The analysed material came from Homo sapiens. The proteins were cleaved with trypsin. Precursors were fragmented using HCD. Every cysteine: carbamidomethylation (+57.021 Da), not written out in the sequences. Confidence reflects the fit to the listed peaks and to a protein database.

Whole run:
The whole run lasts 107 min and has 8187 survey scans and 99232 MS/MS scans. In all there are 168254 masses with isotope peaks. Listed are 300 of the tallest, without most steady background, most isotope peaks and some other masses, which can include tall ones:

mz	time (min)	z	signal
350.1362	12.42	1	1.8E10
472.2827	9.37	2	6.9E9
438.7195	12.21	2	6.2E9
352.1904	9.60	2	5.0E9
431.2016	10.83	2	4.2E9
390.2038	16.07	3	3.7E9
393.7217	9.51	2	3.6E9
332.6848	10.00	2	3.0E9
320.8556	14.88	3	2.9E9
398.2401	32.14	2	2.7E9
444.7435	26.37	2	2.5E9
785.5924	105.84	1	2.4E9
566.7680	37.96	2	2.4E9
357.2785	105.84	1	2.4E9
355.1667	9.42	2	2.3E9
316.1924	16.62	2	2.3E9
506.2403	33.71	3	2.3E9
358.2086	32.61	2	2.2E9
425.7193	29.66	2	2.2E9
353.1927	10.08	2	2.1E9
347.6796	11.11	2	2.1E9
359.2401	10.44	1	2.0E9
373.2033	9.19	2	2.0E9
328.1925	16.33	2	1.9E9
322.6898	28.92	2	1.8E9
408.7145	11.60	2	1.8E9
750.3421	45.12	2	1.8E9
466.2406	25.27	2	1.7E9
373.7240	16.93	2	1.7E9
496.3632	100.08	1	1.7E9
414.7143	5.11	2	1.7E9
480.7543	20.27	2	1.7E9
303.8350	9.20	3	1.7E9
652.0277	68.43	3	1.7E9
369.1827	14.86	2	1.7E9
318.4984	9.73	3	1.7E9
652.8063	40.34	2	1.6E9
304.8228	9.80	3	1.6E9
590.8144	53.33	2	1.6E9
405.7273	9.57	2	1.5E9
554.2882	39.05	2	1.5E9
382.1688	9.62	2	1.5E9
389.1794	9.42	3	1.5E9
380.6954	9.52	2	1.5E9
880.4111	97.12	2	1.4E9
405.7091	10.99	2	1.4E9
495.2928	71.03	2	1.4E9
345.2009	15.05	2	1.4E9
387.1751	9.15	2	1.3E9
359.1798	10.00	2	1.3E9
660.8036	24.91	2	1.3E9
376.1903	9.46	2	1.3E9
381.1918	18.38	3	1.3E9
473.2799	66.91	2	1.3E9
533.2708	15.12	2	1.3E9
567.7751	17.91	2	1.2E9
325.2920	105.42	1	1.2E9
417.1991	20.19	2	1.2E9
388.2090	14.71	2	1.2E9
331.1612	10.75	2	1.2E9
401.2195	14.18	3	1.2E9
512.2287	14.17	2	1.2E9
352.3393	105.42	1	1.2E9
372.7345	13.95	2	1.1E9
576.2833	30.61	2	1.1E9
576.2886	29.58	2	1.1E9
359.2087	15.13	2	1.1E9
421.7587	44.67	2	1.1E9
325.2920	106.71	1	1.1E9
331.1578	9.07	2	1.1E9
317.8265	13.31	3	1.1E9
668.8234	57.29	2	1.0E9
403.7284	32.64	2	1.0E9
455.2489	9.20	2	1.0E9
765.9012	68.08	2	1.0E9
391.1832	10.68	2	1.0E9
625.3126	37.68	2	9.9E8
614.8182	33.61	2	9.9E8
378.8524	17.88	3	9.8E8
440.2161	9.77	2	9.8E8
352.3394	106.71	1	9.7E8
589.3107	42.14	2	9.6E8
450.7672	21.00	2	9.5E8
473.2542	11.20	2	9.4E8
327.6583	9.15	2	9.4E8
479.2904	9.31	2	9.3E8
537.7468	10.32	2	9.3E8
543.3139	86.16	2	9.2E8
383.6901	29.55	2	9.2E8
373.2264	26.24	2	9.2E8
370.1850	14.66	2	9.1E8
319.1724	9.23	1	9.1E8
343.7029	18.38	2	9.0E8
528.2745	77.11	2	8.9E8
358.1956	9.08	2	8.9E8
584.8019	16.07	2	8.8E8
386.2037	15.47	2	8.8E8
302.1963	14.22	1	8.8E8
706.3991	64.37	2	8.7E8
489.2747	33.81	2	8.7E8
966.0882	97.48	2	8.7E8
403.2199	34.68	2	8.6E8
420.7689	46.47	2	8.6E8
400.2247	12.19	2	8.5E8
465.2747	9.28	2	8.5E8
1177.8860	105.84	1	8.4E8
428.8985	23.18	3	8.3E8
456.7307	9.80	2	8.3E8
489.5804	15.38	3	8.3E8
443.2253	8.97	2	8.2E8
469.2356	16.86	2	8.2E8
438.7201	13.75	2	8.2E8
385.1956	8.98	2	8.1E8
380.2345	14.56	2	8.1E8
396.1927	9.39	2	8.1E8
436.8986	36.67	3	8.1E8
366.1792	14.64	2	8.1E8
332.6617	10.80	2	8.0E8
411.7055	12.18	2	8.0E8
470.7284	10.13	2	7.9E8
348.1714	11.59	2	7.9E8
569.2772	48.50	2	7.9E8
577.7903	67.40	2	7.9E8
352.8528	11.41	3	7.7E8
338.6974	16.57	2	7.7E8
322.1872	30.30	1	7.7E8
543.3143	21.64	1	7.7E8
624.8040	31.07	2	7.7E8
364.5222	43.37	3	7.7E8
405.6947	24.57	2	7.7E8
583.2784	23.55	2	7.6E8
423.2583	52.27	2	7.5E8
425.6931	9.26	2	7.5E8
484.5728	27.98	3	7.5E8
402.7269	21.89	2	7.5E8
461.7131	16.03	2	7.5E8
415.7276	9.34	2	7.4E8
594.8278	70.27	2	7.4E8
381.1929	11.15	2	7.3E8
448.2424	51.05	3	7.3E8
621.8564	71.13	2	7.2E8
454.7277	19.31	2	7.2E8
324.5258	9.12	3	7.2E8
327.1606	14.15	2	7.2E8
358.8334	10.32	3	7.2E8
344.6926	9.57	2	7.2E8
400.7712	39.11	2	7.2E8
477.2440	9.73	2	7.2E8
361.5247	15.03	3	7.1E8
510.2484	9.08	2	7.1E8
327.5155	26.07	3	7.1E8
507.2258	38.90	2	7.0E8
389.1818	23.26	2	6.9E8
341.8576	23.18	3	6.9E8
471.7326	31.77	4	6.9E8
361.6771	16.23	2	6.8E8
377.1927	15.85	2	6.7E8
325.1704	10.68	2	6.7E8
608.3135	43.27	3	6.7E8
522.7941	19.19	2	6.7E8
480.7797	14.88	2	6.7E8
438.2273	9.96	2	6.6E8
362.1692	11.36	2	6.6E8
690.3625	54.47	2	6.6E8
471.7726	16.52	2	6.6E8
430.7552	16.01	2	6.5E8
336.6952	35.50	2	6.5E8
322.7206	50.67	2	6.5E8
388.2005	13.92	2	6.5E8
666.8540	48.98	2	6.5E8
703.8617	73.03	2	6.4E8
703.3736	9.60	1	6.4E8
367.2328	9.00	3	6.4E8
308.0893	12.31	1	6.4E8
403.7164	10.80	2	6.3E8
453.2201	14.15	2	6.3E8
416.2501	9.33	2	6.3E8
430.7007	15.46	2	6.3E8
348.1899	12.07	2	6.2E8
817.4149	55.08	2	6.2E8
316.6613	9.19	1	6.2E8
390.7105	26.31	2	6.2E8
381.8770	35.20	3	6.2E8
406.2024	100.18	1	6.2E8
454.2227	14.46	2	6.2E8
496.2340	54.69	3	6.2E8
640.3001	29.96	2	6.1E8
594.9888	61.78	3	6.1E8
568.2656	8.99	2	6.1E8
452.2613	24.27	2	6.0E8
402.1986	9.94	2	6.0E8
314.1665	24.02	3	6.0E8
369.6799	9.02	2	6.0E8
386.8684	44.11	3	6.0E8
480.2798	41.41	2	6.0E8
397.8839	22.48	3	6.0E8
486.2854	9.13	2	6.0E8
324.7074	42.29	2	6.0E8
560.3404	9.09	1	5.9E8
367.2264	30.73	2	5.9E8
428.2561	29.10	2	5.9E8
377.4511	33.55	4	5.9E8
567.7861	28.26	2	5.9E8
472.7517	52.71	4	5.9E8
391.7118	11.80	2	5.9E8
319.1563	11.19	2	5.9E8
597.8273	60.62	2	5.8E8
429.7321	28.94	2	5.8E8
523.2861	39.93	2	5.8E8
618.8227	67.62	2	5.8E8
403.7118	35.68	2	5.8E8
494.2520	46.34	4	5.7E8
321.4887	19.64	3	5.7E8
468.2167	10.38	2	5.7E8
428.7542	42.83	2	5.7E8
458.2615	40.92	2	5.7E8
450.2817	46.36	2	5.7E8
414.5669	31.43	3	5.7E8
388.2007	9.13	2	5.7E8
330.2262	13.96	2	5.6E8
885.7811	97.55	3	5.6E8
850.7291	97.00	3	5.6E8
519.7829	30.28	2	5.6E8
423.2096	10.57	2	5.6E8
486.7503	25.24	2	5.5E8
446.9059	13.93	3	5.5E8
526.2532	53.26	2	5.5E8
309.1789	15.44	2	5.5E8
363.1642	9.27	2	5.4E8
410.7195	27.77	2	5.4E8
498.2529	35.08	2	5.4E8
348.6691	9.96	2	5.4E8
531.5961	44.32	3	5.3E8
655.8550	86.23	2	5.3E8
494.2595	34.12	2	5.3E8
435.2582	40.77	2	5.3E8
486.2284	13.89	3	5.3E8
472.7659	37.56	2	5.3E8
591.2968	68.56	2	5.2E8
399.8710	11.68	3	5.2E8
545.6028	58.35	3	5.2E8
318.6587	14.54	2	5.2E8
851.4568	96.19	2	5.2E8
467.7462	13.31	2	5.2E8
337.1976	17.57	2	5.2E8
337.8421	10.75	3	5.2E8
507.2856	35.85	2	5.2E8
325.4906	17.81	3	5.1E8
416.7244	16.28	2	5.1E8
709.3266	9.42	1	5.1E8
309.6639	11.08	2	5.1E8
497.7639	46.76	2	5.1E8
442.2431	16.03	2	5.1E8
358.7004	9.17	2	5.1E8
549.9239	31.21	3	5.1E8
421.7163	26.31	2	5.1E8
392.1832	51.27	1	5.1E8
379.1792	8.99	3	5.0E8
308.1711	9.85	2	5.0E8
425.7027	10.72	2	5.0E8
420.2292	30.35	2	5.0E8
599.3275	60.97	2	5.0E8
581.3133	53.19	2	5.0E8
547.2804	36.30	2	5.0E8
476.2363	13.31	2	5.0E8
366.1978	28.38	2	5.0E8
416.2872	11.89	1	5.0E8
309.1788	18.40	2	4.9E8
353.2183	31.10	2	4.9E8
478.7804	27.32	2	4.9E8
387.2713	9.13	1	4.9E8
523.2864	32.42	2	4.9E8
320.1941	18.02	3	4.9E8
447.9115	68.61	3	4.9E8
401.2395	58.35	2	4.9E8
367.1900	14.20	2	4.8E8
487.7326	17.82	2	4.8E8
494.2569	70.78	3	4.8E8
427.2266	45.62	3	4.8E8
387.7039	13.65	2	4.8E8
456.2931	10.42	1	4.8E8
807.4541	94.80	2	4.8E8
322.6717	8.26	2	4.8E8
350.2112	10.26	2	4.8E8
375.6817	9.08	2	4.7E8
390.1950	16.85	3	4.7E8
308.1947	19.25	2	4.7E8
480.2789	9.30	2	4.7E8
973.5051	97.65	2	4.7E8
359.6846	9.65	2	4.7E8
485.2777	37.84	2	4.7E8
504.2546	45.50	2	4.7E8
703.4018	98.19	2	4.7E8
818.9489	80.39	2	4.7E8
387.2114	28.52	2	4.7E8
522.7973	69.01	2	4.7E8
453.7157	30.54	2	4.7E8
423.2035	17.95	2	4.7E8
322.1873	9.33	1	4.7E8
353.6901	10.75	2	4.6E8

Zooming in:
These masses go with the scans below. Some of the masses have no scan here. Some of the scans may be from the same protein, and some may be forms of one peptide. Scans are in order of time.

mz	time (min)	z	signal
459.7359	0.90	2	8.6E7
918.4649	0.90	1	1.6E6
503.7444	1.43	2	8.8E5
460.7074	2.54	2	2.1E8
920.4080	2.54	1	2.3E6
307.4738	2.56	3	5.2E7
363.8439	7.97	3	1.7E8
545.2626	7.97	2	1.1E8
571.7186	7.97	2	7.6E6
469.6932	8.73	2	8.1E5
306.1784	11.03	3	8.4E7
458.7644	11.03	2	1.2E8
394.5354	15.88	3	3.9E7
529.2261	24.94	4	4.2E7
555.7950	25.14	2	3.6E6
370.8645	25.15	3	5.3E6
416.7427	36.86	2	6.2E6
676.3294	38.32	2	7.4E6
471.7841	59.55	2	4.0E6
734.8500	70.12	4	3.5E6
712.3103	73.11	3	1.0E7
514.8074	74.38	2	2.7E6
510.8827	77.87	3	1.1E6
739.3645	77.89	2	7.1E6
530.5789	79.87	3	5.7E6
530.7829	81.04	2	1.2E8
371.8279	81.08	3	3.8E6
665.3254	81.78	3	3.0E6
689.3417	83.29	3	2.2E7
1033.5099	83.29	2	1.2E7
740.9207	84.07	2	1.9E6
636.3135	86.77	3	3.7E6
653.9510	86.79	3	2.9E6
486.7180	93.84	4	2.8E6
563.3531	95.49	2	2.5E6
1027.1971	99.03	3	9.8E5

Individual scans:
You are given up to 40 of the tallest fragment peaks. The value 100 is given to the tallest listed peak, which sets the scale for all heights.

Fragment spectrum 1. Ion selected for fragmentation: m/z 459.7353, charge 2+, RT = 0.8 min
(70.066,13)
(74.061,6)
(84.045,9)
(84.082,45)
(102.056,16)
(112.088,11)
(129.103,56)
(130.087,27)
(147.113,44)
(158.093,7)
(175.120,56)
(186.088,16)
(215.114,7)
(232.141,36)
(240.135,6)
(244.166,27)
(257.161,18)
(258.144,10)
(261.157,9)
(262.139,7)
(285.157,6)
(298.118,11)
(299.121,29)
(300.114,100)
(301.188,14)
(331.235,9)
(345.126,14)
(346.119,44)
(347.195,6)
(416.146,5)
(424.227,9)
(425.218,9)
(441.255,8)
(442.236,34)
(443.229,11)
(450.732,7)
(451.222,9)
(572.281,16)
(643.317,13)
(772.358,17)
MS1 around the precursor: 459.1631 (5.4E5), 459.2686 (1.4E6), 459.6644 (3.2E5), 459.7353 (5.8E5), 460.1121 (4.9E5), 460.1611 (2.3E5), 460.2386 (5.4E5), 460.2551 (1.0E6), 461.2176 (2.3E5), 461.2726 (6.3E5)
Possible peptides: {"RAQSEAEK": "99%"}
From: Moesin (MSN, P26038)
Peak annotations:
84.045  immonium E-18
84.082  immonium K-17
102.056  immonium E
112.088  immonium R-17
129.103  y1-18
130.087  y1-17
147.113  y1
258.144  y2-18
347.195  y3
425.218  b4-18
443.229  b4
450.732  precursor-18^2
451.222  precursor-17^2
572.281  b5
643.317  b6
772.358  b7

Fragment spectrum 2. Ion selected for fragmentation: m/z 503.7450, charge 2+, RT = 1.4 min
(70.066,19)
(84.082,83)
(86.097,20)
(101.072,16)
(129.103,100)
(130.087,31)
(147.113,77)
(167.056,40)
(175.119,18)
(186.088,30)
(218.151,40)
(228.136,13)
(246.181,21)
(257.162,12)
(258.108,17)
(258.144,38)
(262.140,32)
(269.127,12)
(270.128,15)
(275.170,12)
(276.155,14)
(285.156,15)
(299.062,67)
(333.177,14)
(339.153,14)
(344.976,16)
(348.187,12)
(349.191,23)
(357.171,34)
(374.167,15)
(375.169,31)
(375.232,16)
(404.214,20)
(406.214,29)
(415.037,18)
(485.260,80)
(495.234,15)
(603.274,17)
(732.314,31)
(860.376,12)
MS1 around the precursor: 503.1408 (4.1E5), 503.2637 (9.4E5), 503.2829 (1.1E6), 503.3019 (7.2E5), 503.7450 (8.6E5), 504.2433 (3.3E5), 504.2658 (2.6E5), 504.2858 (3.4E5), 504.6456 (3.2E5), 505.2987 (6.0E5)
Possible peptides: {"TRESEEQK": "99%"}
From: Glutamate dehydrogenase 1, mitochondrial (GLUD1, P00367)
Peak annotations:
84.082  immonium K-17
101.072  immonium Q
129.103  y1-18
130.087  y1-17
147.113  y1
257.162  y2-18
258.144  y2-17
275.170  y2
375.169  y6^2
404.214  y3
495.234  precursor-17^2
603.274  b5
732.314  b6
860.376  b7

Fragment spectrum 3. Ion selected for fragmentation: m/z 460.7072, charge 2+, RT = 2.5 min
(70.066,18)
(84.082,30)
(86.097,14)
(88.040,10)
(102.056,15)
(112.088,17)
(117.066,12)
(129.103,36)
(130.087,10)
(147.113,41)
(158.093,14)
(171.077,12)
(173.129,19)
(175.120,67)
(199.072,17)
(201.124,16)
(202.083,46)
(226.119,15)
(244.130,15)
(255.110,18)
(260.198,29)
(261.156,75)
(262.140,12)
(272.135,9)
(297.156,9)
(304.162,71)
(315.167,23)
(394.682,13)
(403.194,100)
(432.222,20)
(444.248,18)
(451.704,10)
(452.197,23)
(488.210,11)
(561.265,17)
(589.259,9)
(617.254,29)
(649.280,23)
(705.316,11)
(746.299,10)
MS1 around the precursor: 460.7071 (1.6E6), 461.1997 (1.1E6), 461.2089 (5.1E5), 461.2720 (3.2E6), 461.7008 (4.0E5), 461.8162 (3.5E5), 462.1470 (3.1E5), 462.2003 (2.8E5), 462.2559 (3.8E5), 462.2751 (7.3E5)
Possible peptides: {"DRSEEER": "99%"}
From: Moesin (MSN, P26038)
Peak annotations:
88.040  a1
102.056  immonium E
112.088  immonium R-17
158.093  y1-17
175.120  y1
255.110  b2-17
272.135  b2
304.162  y2
394.682  y6-17^2
403.194  y6^2
451.704  precursor-18^2
452.197  precursor-17^2
488.210  b4
589.259  a5
617.254  b5
649.280  y5
746.299  b6

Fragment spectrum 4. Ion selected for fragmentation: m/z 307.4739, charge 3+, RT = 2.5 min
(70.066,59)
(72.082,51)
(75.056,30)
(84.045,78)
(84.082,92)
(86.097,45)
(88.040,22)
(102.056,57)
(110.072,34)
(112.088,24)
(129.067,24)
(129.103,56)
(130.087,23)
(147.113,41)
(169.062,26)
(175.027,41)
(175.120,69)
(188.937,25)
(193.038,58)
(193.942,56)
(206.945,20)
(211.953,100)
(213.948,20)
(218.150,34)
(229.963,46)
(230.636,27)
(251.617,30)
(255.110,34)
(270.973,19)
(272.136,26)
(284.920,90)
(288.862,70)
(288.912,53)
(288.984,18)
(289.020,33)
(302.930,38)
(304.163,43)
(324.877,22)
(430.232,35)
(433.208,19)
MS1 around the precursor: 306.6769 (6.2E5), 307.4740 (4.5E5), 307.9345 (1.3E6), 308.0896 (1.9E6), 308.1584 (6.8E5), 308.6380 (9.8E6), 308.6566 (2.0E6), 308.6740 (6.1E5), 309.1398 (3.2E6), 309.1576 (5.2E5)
The same neutral mass as scan 3, at another charge and at about the same time. Shared peaks include scan 3's b2, y1 and y2.
Possible peptides: {"DRSEEER": "90%"}
From: Moesin (MSN, P26038)
Peak annotations:
84.045  immonium E-18
88.040  a1
102.056  immonium E
112.088  immonium R-17
175.120  y1
255.110  b2-17
272.136  b2
304.163  y2
433.208  y3

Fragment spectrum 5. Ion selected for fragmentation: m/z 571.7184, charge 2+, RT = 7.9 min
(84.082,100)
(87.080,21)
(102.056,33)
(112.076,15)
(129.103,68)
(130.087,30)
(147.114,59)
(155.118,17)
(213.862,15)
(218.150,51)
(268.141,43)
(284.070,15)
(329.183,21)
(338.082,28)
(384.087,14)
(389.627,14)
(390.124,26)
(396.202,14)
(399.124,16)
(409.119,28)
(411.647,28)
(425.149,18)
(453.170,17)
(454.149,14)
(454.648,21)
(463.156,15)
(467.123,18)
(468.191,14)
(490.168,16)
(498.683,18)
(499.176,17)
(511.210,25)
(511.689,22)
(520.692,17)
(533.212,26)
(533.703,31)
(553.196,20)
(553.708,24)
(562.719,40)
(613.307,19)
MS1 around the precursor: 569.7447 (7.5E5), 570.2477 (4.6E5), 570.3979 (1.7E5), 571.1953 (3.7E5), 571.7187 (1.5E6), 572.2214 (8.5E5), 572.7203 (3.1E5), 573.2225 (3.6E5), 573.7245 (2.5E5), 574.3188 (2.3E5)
Possible peptides: {"ERQEAEEAK and an iron(III) ion in place of three protons (+52.911 Da), position not fixed by the fragments": "40%"}
From: Moesin (MSN, P26038), if the peptide is right
Peak annotations:
84.082  immonium K-17
102.056  a1
129.103  y1-18
130.087  y1-17
147.114  y1
218.150  y2
268.141  b2-18
329.183  y3-18
389.627  b6-18^2
396.202  b3-18
454.149  b7-18^2
467.123  RQE[Cation:Fe] internal
498.683  y8-17^2
562.719  precursor-18^2

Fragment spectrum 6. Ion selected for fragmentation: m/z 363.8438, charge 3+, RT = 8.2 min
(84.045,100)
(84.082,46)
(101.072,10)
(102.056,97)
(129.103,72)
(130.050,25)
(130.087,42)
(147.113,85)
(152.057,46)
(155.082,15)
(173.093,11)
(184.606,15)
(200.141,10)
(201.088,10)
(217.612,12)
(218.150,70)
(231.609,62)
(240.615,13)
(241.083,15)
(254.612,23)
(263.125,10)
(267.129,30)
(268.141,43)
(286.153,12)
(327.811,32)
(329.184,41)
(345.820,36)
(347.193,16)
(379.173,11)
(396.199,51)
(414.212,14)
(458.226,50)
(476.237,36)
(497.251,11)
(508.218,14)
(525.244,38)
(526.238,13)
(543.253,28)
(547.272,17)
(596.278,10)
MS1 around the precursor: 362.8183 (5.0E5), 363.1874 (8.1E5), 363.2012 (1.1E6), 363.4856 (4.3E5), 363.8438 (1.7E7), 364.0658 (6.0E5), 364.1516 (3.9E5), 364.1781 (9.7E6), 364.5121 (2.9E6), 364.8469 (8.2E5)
Possible peptides: {"ERQEAEEAK": "99%"}
From: Moesin (MSN, P26038)
Peak annotations:
84.045  immonium E-18
84.082  immonium K-17
101.072  immonium Q
102.056  a1
129.103  y1-18
130.087  y1-17
147.113  y1
173.093  EA-28 internal
200.141  y2-18
201.088  EA internal
218.150  y2
263.125  b4-18^2
268.141  b2-18
286.153  b2
329.184  y3-18
347.193  y3
396.199  b3-18
414.212  b3
458.226  y4-18
476.237  y4
525.244  b4-18
543.253  b4
547.272  y5
596.278  b5-18

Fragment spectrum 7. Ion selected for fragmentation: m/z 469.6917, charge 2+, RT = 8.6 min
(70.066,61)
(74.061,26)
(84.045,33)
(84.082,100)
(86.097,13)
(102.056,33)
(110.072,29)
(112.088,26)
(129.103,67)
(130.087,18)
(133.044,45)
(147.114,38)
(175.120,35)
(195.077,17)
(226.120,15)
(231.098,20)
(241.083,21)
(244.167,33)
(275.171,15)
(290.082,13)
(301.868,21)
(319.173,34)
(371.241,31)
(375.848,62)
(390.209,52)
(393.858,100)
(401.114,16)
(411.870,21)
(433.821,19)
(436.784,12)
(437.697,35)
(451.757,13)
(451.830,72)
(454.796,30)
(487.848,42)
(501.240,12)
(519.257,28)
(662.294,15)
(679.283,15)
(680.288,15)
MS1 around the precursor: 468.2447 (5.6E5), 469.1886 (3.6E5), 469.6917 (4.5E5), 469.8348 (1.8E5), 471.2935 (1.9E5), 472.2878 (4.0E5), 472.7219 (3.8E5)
Possible peptides: {"EECEAGSR selected as M+1": "99%"}
From: Caspase recruitment domain-containing protein 9 (CARD9, Q9H257)
Peak annotations:
84.045  immonium E-18
102.056  a1
112.088  immonium R-17
133.044  immonium C(cam)
175.120  y1
231.098  a2
241.083  b2-18
319.173  y3
390.209  y4
401.114  b3-18
501.240  y5-18
519.257  y5
679.283  y6
680.288  y6+i

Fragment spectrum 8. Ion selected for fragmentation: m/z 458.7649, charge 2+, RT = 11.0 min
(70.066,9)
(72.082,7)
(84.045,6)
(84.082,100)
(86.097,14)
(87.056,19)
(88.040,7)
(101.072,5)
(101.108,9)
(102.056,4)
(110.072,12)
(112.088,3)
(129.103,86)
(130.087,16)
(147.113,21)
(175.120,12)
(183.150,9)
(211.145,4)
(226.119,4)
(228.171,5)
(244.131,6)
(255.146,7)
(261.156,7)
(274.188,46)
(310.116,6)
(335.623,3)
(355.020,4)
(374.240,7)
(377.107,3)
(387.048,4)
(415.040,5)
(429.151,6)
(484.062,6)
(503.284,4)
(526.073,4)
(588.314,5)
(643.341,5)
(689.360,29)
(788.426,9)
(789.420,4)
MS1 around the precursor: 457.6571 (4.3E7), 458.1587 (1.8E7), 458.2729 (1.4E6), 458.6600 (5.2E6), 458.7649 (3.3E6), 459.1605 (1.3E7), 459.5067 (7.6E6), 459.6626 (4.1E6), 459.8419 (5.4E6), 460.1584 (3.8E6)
Possible peptides: {"KVTAQDVR": "98%"}
From: Moesin (MSN, P26038)
Peak annotations:
72.082  immonium V
84.045  immonium Q-17
84.082  immonium K-17
88.040  immonium D
101.072  immonium Q
101.108  a1
112.088  immonium R-17
175.120  y1
211.145  b2-17
228.171  b2
274.188  y2
588.314  y5
643.341  b6
689.360  y6
788.426  y7

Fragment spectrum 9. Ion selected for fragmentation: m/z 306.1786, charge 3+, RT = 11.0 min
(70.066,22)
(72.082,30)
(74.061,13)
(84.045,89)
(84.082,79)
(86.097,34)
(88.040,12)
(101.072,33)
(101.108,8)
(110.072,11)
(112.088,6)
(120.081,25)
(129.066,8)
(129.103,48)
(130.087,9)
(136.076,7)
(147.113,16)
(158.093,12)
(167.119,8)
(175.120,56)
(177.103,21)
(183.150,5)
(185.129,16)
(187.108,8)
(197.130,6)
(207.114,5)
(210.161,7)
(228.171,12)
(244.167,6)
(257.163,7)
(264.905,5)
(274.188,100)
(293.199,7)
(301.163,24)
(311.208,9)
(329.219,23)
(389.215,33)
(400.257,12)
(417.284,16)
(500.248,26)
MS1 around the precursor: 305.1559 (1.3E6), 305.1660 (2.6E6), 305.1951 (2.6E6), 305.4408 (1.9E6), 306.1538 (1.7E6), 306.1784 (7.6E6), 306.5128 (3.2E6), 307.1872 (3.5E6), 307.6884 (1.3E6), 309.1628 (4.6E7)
Same neutral mass as scan 8, in a different charge state and at about the same time. The peaks in common include that scan's b2, y1 and y2.
Possible peptides: {"KVTAQDVR": "99%"}
From: Moesin (MSN, P26038)
Peak annotations:
72.082  immonium V
74.061  immonium T
84.045  immonium Q-17
84.082  immonium K-17
88.040  immonium D
101.072  immonium Q
101.108  a1
112.088  immonium R-17
158.093  y1-17
175.120  y1
210.161  b2-18
228.171  b2
257.163  y2-17
274.188  y2
311.208  b3-18
329.219  b3
389.215  y3
400.257  b4
500.248  y4-17

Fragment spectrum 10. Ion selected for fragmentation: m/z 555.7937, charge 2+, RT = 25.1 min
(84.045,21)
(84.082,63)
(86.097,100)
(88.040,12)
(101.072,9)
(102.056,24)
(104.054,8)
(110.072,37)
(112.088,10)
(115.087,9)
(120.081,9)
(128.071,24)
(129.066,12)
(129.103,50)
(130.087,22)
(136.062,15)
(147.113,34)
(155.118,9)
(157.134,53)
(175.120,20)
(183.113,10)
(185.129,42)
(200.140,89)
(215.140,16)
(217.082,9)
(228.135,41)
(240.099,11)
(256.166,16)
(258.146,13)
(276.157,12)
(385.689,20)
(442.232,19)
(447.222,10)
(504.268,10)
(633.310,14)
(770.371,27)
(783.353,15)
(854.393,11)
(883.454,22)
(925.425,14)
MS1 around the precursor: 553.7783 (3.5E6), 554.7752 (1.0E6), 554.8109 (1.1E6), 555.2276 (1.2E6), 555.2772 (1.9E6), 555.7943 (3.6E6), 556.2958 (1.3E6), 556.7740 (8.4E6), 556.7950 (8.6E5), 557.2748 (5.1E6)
Possible peptides: {"NIIHEEVEK": "99%"}
From: Interferon-induced GTP-binding protein Mx2 (MX2, P20592)
Peak annotations:
84.045  immonium E-18
84.082  immonium K-17
86.097  immonium L/I
102.056  immonium E
110.072  immonium H
129.103  y1-18
130.087  y1-17
147.113  y1
200.140  a2
228.135  b2
258.146  y2-18
276.157  y2
385.689  y6^2
442.232  y7^2
504.268  y4
633.310  y5
770.371  y6
883.454  y7

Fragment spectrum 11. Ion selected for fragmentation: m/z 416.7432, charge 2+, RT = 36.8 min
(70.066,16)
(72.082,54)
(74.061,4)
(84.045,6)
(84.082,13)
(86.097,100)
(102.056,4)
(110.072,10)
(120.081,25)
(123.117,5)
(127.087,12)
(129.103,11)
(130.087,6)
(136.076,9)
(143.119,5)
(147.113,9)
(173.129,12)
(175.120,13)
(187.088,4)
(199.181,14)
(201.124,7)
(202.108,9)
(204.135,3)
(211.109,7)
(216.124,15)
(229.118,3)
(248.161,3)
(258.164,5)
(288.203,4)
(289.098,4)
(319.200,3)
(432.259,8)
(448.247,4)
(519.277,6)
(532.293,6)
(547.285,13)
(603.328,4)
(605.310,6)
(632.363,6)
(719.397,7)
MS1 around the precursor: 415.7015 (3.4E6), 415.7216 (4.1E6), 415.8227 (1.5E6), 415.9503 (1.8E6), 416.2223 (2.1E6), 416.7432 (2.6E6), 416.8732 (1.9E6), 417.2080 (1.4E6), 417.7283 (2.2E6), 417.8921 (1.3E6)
Possible peptides: {"LSLAEATK": "99%"}
From: Interferon-induced GTP-binding protein Mx2 (MX2, P20592)
Peak annotations:
74.061  immonium T
84.045  immonium E-18
84.082  immonium K-17
86.097  immonium L/I
102.056  immonium E
129.103  y1-18
130.087  y1-17
147.113  y1
173.129  a2
201.124  b2
248.161  y2
319.200  y3
448.247  y4
519.277  y5
632.363  y6
719.397  y7

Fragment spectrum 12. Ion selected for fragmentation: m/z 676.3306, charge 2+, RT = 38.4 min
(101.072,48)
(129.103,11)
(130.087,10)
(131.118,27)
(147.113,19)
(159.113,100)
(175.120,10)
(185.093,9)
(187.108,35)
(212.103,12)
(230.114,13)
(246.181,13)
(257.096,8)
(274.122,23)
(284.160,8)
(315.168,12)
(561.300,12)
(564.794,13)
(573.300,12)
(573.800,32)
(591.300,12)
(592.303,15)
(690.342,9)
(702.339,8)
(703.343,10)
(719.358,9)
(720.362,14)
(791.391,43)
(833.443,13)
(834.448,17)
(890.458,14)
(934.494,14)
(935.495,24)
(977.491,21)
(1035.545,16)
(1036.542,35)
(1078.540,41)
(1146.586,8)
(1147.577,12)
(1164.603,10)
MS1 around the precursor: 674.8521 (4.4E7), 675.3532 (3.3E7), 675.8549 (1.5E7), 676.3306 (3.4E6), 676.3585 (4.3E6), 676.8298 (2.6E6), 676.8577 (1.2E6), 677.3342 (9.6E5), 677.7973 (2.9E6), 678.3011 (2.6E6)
Possible peptides: {"LCTSVTESEVAR": "99%"}
From: Mitochondrial-processing peptidase subunit beta (PMPCB, O75439)
Peak annotations:
175.120  y1
274.122  b2
561.300  y5
690.342  y6
791.391  y7
890.458  y8
977.491  y9
1078.540  y10

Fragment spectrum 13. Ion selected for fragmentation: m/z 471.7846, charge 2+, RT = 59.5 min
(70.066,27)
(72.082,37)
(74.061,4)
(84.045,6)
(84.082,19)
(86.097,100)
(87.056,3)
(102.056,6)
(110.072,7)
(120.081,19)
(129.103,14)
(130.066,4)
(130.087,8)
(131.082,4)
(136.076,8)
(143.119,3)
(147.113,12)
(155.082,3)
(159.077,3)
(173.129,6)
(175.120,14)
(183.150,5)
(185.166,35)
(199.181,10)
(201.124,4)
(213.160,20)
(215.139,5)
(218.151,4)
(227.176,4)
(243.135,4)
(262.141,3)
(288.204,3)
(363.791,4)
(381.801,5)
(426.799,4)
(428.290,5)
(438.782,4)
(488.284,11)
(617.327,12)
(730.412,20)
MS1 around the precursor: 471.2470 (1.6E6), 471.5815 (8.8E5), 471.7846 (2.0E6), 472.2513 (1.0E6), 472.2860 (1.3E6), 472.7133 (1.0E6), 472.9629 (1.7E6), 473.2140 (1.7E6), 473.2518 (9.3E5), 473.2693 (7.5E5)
Possible peptides: {"VLLEAIER": "95%"}
From: Pre-mRNA-processing factor 39 (PRPF39, Q86UA1)
Peak annotations:
72.082  immonium V
84.045  immonium E-18
86.097  immonium L/I
102.056  immonium E
175.120  y1
185.166  a2
199.181  LL-28 internal
213.160  b2
215.139  LE-28 internal
227.176  LL internal
243.135  LE internal
488.284  y4
617.327  y5
730.412  y6

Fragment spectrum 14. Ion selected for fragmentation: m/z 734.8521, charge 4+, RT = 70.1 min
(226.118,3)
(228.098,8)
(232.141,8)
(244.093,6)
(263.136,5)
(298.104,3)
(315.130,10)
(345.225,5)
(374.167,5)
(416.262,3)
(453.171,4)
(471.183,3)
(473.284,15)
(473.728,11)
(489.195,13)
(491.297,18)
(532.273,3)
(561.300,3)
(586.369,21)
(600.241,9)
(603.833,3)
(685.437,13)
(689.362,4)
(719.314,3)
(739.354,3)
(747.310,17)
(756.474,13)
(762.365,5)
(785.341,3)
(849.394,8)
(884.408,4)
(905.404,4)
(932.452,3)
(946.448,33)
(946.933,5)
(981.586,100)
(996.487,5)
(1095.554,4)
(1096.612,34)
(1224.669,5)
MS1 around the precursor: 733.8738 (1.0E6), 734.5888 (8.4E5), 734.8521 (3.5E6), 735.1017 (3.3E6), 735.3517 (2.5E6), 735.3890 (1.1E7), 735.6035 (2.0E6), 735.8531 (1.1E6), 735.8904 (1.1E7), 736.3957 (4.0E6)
Possible peptides: {"HGEEFFPTSNSLLHGTHVPSTEEIDR": "90%"}
From: Pre-mRNA-splicing factor SYF2 (SYF2, O95926)
Peak annotations:
453.171  b4
473.728  y8^2
532.273  y4
600.241  b5
719.314  a6
739.354  y13^2
747.310  b6
762.365  y6
849.394  y7
946.448  y8
996.487  y18^2
Likely interfering peptide: SSAQDPQAVLGALGR, charge 2, m/z 735.39; its peaks: y2 232.141, y3 345.225, b4 374.167, y4 416.262, y5 473.284, b5 489.195, y6 586.369, y7 685.437, y8 756.474, b8 785.341, b9 884.408, y10 981.586, y11 1096.612, y12 1224.669

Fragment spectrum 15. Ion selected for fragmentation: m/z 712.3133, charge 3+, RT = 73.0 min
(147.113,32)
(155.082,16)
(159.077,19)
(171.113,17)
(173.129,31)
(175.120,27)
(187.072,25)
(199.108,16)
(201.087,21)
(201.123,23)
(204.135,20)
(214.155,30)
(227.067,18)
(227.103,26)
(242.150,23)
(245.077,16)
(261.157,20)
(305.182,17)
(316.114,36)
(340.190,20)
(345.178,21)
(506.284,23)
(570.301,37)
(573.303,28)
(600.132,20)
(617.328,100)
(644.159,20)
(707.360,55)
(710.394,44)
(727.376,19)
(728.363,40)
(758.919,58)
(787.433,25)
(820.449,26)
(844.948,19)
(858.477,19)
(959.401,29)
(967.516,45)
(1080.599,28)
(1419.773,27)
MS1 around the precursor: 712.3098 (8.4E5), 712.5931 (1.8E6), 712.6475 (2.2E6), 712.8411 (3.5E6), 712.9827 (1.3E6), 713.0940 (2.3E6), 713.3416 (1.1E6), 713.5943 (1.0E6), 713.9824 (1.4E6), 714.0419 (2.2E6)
Possible peptides: {"VTTM[Oxidation]DAELEFAIQPNTTGK, carrying an iron(III) ion in place of three protons (+52.911 Da) at an undetermined site": "40%"}
From: Moesin (MSN, P26038) (or a close relative), if the peptide is right
Peak annotations:
147.113  y1
173.129  a2
201.123  b2
204.135  y2
305.182  y3
617.328  y6
727.376  y7-18
728.363  y7-17
858.477  y8
959.401  y17-17^2

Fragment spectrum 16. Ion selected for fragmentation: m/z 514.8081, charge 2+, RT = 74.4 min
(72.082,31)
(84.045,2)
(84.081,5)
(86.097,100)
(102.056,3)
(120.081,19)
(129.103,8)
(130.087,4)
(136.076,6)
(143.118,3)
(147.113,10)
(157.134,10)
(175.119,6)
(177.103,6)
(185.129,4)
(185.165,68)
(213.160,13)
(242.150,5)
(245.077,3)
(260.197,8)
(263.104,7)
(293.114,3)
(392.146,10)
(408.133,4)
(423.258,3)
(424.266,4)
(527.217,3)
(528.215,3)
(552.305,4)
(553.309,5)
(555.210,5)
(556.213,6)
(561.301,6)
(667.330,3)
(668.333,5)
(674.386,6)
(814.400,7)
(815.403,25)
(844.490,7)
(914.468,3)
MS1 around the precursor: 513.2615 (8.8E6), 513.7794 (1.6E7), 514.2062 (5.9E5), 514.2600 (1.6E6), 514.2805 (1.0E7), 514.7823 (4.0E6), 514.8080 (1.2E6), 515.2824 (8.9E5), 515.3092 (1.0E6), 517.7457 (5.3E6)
Possible peptides: {"ALGLAISLDR": "35%", "ALGLLSAVER": "25%"}
The fragments do not clearly separate these candidates.
Peak annotations (first sequence):
86.097  immonium L/I
157.134  a2
175.119  y1
185.129  b2
242.150  b3
674.386  y6
844.490  y8

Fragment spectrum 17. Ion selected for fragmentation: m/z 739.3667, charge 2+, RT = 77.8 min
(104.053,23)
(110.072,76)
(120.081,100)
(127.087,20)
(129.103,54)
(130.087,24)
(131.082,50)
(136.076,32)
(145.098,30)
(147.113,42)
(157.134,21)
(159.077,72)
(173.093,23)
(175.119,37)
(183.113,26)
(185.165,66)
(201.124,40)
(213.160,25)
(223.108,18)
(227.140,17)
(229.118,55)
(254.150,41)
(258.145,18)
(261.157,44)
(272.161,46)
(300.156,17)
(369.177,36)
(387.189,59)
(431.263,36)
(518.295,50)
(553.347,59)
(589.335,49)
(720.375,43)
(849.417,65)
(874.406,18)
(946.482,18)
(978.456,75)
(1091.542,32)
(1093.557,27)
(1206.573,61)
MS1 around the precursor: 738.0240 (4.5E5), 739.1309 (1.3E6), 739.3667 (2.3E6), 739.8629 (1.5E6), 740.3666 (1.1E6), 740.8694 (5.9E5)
Possible peptides: {"SAIDLEEMASGLNK": "99%"}
From: Signal recognition particle subunit SRP54 (SRP54, P61011)
Peak annotations:
104.053  immonium M
129.103  y1-18
130.087  y1-17
131.082  a2
147.113  y1
159.077  b2
201.124  ID-28 internal
229.118  ID internal
254.150  b3-18
258.145  SGL internal
261.157  y2
272.161  b3
300.156  AID internal
369.177  b4-18
387.189  b4
431.263  y4
518.295  y5
589.335  y6
720.375  y7
849.417  y8
978.456  y9
1091.542  y10
1206.573  y11

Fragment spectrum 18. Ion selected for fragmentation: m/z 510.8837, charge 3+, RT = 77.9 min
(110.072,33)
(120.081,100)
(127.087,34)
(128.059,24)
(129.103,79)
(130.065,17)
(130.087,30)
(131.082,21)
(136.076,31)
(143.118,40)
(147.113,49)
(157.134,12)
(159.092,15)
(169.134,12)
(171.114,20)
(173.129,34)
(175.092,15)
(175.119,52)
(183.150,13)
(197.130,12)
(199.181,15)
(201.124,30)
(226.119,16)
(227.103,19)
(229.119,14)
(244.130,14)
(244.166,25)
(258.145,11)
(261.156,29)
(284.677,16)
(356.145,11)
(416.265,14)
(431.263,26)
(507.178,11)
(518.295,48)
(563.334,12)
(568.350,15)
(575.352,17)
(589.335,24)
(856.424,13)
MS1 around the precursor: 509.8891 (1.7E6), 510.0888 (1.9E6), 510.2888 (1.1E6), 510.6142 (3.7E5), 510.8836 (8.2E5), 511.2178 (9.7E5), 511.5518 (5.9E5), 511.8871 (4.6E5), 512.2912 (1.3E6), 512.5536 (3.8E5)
Possible peptides: {"SAIDLEEMASGLNK with an iron(III) ion in place of three protons (+52.911 Da); the site is not settled": "40%"}
From: Signal recognition particle subunit SRP54 (SRP54, P61011), if the peptide is right
Peak annotations:
129.103  y1-18
130.087  y1-17
131.082  y2^2
147.113  y1
244.130  y2-17
244.166  a3
258.145  SGL internal
261.156  y2
431.263  y4
518.295  y5
589.335  y6

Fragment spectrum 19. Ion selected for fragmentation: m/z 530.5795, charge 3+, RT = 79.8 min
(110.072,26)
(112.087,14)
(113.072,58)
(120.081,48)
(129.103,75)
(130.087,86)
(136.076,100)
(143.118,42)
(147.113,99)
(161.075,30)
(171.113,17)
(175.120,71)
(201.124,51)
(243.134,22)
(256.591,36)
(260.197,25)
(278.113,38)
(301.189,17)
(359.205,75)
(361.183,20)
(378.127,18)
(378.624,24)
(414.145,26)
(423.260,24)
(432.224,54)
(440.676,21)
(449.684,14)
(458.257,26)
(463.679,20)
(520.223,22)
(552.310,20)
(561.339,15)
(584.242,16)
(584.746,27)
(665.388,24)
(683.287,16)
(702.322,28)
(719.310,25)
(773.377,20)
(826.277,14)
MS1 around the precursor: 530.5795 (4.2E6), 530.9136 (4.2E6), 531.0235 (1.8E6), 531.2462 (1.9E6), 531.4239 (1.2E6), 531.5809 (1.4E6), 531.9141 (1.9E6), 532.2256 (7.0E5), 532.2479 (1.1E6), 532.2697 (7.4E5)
Possible peptides: {"GMLREDAVLEYLK with an iron(III) ion in place of three protons (+52.911 Da) (unlocalised)": "90%"}
From: Moesin (MSN, P26038)
Peak annotations:
112.087  immonium R-17
129.103  y1-18
130.087  y1-17
136.076  immonium Y
147.113  y1
161.075  a2
260.197  y2
378.127  b6^2
423.260  y3
458.257  b4
552.310  y4
584.242  b10^2
665.388  y5
826.277  b7

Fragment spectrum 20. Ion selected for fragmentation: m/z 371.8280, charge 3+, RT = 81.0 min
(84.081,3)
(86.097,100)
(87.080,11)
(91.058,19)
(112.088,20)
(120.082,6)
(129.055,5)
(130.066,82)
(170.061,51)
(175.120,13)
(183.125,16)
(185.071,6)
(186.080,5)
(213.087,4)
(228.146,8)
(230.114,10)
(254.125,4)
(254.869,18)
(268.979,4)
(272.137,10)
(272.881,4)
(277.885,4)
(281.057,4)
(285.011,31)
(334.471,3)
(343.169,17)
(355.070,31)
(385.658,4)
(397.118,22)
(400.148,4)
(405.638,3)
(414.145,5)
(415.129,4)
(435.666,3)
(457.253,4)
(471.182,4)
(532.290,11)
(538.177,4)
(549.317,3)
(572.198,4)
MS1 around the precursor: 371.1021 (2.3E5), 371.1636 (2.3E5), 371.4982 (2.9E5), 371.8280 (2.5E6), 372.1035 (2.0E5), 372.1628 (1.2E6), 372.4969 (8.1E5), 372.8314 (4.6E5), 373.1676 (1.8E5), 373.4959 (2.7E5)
Possible peptides: unassigned

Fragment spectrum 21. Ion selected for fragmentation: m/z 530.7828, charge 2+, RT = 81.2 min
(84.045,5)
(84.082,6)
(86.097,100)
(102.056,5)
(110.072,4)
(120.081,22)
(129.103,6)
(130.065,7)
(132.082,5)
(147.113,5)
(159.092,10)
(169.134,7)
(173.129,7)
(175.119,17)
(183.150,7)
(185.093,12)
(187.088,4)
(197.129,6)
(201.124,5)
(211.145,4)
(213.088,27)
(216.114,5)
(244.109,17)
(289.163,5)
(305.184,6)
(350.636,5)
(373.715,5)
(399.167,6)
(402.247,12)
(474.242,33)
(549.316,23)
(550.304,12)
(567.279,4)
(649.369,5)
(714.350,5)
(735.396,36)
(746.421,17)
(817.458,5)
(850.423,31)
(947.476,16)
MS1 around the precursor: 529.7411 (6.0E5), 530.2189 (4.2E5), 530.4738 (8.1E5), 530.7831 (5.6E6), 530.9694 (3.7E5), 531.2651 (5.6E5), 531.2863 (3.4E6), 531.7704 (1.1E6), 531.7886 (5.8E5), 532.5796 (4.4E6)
Possible peptides: {"IPDWFLNR": "99%"}
From: Small ribosomal subunit protein uS13 (RPS18, P62269)
Peak annotations:
86.097  immonium L/I
120.081  immonium F
159.092  immonium W
175.119  y1
183.150  a2
185.093  PD-28 internal
211.145  b2
213.088  PD internal
289.163  y2
399.167  PDW internal
402.247  y3
474.242  y7^2
549.316  y4
735.396  y5
850.423  y6
947.476  y7

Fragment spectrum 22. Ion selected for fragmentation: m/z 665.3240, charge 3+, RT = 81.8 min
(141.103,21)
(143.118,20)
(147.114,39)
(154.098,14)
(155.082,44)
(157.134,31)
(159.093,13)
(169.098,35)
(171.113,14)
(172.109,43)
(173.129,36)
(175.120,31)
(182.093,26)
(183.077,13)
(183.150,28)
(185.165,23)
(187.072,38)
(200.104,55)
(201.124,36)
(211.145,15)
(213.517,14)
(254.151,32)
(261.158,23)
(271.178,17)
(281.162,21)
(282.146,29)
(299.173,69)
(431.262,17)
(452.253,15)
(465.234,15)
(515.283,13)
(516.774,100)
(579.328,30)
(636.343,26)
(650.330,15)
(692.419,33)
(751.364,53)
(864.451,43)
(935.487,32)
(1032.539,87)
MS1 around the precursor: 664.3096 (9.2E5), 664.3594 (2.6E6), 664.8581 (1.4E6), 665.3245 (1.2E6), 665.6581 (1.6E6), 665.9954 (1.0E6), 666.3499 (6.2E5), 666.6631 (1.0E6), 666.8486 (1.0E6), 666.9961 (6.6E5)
Possible peptides: no confident match

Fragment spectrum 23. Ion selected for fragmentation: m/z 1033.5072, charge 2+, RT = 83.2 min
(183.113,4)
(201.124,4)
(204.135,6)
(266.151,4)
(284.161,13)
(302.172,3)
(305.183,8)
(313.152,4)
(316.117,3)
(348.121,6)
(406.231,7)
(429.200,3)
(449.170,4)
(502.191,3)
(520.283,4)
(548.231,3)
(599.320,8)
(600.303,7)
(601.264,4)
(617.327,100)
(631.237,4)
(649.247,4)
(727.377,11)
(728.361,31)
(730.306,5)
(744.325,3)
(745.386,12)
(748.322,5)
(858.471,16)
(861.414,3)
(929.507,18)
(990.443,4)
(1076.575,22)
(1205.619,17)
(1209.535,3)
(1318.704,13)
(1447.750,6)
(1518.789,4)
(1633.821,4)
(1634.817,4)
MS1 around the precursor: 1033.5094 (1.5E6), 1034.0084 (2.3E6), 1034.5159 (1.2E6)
Possible peptides: {"VTTMDAELEFAIQPNTTGK": "99%"}
From: Moesin (MSN, P26038) (or a close relative)
Peak annotations:
183.113  b2-18
201.124  b2
204.135  y2
284.161  b3-18
302.172  b3
305.183  y3
313.152  PNT internal
316.117  DAE internal
348.121  TMD internal
406.231  y4
429.200  DAEL internal
449.170  TTMD internal
599.320  y6-18
600.303  y6-17
601.264  b6-18
617.327  y6
727.377  y7-18
728.361  y7-17
730.306  b7-18
745.386  y7
748.322  b7
858.471  y8
929.507  y9
990.443  b9
1076.575  y10
1205.619  y11
1318.704  y12
1447.750  y13
1518.789  y14
1633.821  y15
1634.817  y15+i

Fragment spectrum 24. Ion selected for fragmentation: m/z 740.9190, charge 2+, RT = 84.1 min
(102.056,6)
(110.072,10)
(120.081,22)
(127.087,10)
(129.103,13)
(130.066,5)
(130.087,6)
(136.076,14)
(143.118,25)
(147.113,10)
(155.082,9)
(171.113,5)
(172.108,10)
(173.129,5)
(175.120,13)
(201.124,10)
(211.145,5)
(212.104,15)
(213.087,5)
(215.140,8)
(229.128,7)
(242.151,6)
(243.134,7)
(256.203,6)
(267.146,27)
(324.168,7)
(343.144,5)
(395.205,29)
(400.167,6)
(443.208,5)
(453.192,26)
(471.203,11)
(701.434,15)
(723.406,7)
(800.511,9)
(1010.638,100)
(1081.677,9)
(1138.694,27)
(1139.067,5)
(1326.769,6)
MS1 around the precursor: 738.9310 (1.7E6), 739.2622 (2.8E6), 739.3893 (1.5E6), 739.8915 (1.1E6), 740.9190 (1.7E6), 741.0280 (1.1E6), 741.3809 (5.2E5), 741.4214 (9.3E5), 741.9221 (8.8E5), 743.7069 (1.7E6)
Possible peptides: {"GPGMGAPLVSVAVVAR": "99%"}
From: tRNA N6-adenosine threonylcarbamoyltransferase (OSGEP, Q9NPF4)
Peak annotations:
127.087  a2
143.118  VA-28 internal
155.082  b2
171.113  VA internal
175.120  y1
211.145  PL internal
212.104  b3
229.128  y2-17
343.144  b4
400.167  b5
443.208  a6
453.192  b6-18
471.203  b6
701.434  y7
1010.638  y10
1081.677  y11
1138.694  y12
1326.769  y14

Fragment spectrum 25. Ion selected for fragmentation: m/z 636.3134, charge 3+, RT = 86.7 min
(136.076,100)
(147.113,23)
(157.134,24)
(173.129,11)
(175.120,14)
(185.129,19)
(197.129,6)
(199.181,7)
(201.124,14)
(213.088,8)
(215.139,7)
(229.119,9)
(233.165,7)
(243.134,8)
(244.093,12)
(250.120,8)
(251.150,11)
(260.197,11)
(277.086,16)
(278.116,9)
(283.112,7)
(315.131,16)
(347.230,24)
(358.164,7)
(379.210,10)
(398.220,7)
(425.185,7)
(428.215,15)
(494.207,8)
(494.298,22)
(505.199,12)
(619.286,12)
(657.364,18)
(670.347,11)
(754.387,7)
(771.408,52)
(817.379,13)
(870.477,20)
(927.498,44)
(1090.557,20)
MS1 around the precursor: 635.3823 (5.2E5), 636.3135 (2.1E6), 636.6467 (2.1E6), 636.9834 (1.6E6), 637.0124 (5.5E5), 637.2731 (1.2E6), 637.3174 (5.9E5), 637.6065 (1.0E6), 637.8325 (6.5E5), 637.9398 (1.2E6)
Possible peptides: {"IAQDLEM[Oxidation]YGVNYFSIK": "99%"}
From: Moesin (MSN, P26038)
Peak annotations:
136.076  immonium Y
147.113  y1
157.134  a2
173.129  SI-28 internal
185.129  b2
201.124  SI internal
215.139  LE-28 internal
229.119  DL internal
243.134  LE internal
244.093  QD internal
250.120  NY-28 internal
260.197  y2
277.086  EM[Oxidation] internal
278.116  NY internal
315.131  AQD internal
347.230  y3
358.164  DLE internal
425.185  NYF internal
428.215  b4
494.298  y4
505.199  DLEM[Oxidation] internal
657.364  y5
670.347  b6
754.387  y6-17
771.408  y6
817.379  b7
870.477  y7
927.498  y8
1090.557  y9

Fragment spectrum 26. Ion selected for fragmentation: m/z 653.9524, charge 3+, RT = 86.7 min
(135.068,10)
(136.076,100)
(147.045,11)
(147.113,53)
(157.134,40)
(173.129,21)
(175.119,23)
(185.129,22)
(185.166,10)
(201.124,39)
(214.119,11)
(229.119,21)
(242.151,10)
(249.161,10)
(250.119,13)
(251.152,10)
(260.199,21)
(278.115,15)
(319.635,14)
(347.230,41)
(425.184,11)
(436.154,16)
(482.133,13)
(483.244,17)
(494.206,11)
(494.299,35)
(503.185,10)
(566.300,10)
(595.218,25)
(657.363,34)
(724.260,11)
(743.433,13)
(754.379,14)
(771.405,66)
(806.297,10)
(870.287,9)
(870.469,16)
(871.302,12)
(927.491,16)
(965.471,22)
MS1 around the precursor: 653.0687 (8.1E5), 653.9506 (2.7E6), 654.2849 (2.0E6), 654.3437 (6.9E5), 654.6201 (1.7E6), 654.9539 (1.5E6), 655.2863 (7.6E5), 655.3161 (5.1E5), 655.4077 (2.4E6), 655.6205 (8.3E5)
Relative to scan 25, the neutral mass is about 52.92 Da heavier. Shared peaks include scan 25's y1, y2, y3, y4, y5, y6, y7 and y8. Moved by the same mass: that scan's b7 to 870.287.
Possible peptides: {"IAQDLEM[Oxidation]YGVNYFSIK with an iron(III) ion in place of three protons (+52.911 Da) (unlocalised)": "90%"}
From: Moesin (MSN, P26038)
Peak annotations:
136.076  immonium Y
147.113  y1
157.134  a2
173.129  SI-28 internal
185.129  b2
201.124  SI internal
214.119  VN internal
250.119  NY-28 internal
260.199  y2
278.115  NY internal
347.230  y3
425.184  NYF internal
494.299  y4
657.363  y5
754.379  y6-17
771.405  y6
806.297  b7-64
870.287  b7
870.469  y7
927.491  y8

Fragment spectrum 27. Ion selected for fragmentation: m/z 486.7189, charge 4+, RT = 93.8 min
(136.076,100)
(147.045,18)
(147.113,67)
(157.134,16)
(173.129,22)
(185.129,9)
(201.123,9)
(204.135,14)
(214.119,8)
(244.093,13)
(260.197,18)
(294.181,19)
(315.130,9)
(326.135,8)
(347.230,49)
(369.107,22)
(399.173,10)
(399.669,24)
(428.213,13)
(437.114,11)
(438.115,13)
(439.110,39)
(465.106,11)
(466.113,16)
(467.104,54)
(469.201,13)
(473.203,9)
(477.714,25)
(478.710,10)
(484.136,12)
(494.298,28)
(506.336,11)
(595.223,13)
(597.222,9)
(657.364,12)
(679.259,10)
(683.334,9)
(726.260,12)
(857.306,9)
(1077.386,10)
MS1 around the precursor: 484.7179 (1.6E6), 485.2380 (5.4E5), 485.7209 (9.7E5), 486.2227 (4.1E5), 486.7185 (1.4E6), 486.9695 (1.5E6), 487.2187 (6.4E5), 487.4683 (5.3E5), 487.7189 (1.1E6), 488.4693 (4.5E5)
Possible peptides: {"IAQDLEMYGVNYFSIK with an iron(III) ion in place of three protons (+52.911 Da); the site is not settled": "40%"}
From: Moesin (MSN, P26038), if the peptide is right
Peak annotations:
136.076  immonium Y
147.113  y1
157.134  a2
185.129  b2
260.197  y2
315.130  AQD internal
347.230  y3
428.213  b4
494.298  y4
657.364  y5

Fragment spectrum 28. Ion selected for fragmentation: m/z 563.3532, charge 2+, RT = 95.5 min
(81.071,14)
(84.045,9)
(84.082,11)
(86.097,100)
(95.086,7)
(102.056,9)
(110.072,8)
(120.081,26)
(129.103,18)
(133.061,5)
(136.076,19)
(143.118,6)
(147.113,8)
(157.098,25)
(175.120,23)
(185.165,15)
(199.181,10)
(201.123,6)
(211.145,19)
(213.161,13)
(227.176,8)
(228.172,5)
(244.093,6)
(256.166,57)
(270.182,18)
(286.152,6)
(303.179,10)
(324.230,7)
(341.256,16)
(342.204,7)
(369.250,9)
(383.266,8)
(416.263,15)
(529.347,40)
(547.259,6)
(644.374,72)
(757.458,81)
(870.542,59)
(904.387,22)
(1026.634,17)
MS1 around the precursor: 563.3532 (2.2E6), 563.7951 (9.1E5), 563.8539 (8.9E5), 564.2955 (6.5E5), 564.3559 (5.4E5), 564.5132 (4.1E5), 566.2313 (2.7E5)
Possible peptides: {"VGVLLDILQR": "99%"}
From: Caspase recruitment domain-containing protein 9 (CARD9, Q9H257)
Peak annotations:
84.045  immonium Q-17
86.097  immonium L/I
129.103  a2
157.098  b2
175.120  y1
185.165  VL-28 internal
199.181  LL-28 internal
213.161  VL internal
227.176  LL internal
228.172  a3
256.166  b3
270.182  GVL internal
286.152  y2-17
303.179  y2
341.256  a4
342.204  LLD internal
369.250  b4
383.266  GVLL internal
416.263  y3
529.347  y4
644.374  y5
757.458  y6
870.542  y7
1026.634  y9

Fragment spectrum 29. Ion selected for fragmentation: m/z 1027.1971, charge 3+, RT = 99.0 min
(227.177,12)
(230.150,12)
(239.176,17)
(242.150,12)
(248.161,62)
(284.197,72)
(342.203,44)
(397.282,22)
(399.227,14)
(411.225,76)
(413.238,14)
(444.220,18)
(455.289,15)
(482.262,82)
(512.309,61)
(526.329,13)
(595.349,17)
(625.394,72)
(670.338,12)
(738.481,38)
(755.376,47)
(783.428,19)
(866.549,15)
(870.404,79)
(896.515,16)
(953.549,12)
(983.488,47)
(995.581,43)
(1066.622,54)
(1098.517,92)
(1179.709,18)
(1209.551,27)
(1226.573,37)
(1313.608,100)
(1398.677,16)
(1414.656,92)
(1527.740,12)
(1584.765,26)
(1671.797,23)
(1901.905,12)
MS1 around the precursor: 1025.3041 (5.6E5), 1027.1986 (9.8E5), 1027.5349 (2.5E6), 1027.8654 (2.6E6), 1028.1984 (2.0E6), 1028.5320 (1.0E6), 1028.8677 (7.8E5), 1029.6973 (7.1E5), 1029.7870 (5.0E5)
Possible peptides: {"MALDALLQEIALSEPQLCEVLQVAGPDR": "60%"}
From: Zinc finger CCCH-type antiviral protein 1 (ZC3HAV1, Q7Z2W4), if the peptide is right
Peak annotations:
444.220  y4
670.338  y12-17^2
1226.573  y11-17

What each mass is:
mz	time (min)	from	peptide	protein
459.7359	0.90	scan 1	RAQSEAEK	MSN
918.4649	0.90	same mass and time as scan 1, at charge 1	RAQSEAEK	MSN
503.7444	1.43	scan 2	TRESEEQK	GLUD1
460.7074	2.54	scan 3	DRSEEER	MSN
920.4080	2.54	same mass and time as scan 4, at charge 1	DRSEEER	MSN
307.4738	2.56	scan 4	DRSEEER	MSN
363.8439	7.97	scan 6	ERQEAEEAK	MSN
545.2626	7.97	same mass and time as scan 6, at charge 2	ERQEAEEAK	MSN
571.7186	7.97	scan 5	ERQEAEEAK, carrying an iron(III) ion in place of three protons (+52.911 Da) at an undetermined site (only a guess)	MSN, if the peptide is right
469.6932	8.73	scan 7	EECEAGSR selected as M+1	CARD9
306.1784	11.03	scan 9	KVTAQDVR	MSN
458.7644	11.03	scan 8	KVTAQDVR	MSN
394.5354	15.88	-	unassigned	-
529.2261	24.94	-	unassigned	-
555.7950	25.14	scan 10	NIIHEEVEK	MX2
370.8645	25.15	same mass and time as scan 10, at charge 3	NIIHEEVEK	MX2
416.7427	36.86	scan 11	LSLAEATK	MX2
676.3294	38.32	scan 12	LCTSVTESEVAR	PMPCB
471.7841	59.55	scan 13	VLLEAIER	PRPF39
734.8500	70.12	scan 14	HGEEFFPTSNSLLHGTHVPSTEEIDR	SYF2
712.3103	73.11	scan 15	VTTM[Oxidation]DAELEFAIQPNTTGK, carrying an iron(III) ion in place of three protons (+52.911 Da) at an undetermined site (only a guess)	MSN (or a close relative), if the peptide is right
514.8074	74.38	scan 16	ALGLAISLDR (only a guess)	-
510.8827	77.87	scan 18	SAIDLEEMASGLNK with an iron(III) ion in place of three protons (+52.911 Da); the site is not settled (only a guess)	SRP54, if the peptide is right
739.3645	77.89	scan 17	SAIDLEEMASGLNK	SRP54
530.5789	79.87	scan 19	GMLREDAVLEYLK with an iron(III) ion in place of three protons (+52.911 Da) (unlocalised)	MSN
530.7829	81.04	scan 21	IPDWFLNR	RPS18
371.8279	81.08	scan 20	unassigned	-
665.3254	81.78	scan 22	unassigned	-
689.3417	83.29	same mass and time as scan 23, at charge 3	VTTMDAELEFAIQPNTTGK	MSN (or a close relative)
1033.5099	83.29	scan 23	VTTMDAELEFAIQPNTTGK	MSN (or a close relative)
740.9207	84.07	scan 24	GPGMGAPLVSVAVVAR	OSGEP
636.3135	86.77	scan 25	IAQDLEM[Oxidation]YGVNYFSIK	MSN
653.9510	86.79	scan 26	IAQDLEM[Oxidation]YGVNYFSIK + an iron(III) ion in place of three protons (+52.911 Da) (site open)	MSN
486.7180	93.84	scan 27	IAQDLEMYGVNYFSIK and an iron(III) ion in place of three protons (+52.911 Da), position not fixed by the fragments (only a guess)	MSN, if the peptide is right
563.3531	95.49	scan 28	VGVLLDILQR	CARD9
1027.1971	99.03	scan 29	MALDALLQEIALSEPQLCEVLQVAGPDR (uncertain)	ZC3HAV1, if the peptide is right

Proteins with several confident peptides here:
- Scans 1, 3, 4, 6, 8, 9, 19, 23, 25 and 26: 7 peptides of Moesin (MSN, P26038). These scans cover residues 9-27, 64-71, 181-209, 381-388, 392-400 and 502-508 of its 577 residues. 1 of the peptides could also come from a close relative. Scans 5, 15 and 27 may belong here too.
- Scans 7 and 28: 2 peptides of Caspase recruitment domain-containing protein 9 (CARD9, Q9H257). These scans cover residues 61-70 and 166-173 of its 536 residues.
- Scans 10 and 11: 2 peptides of Interferon-induced GTP-binding protein Mx2 (MX2, P20592). These scans cover residues 337-344 and 474-482 of its 715 residues.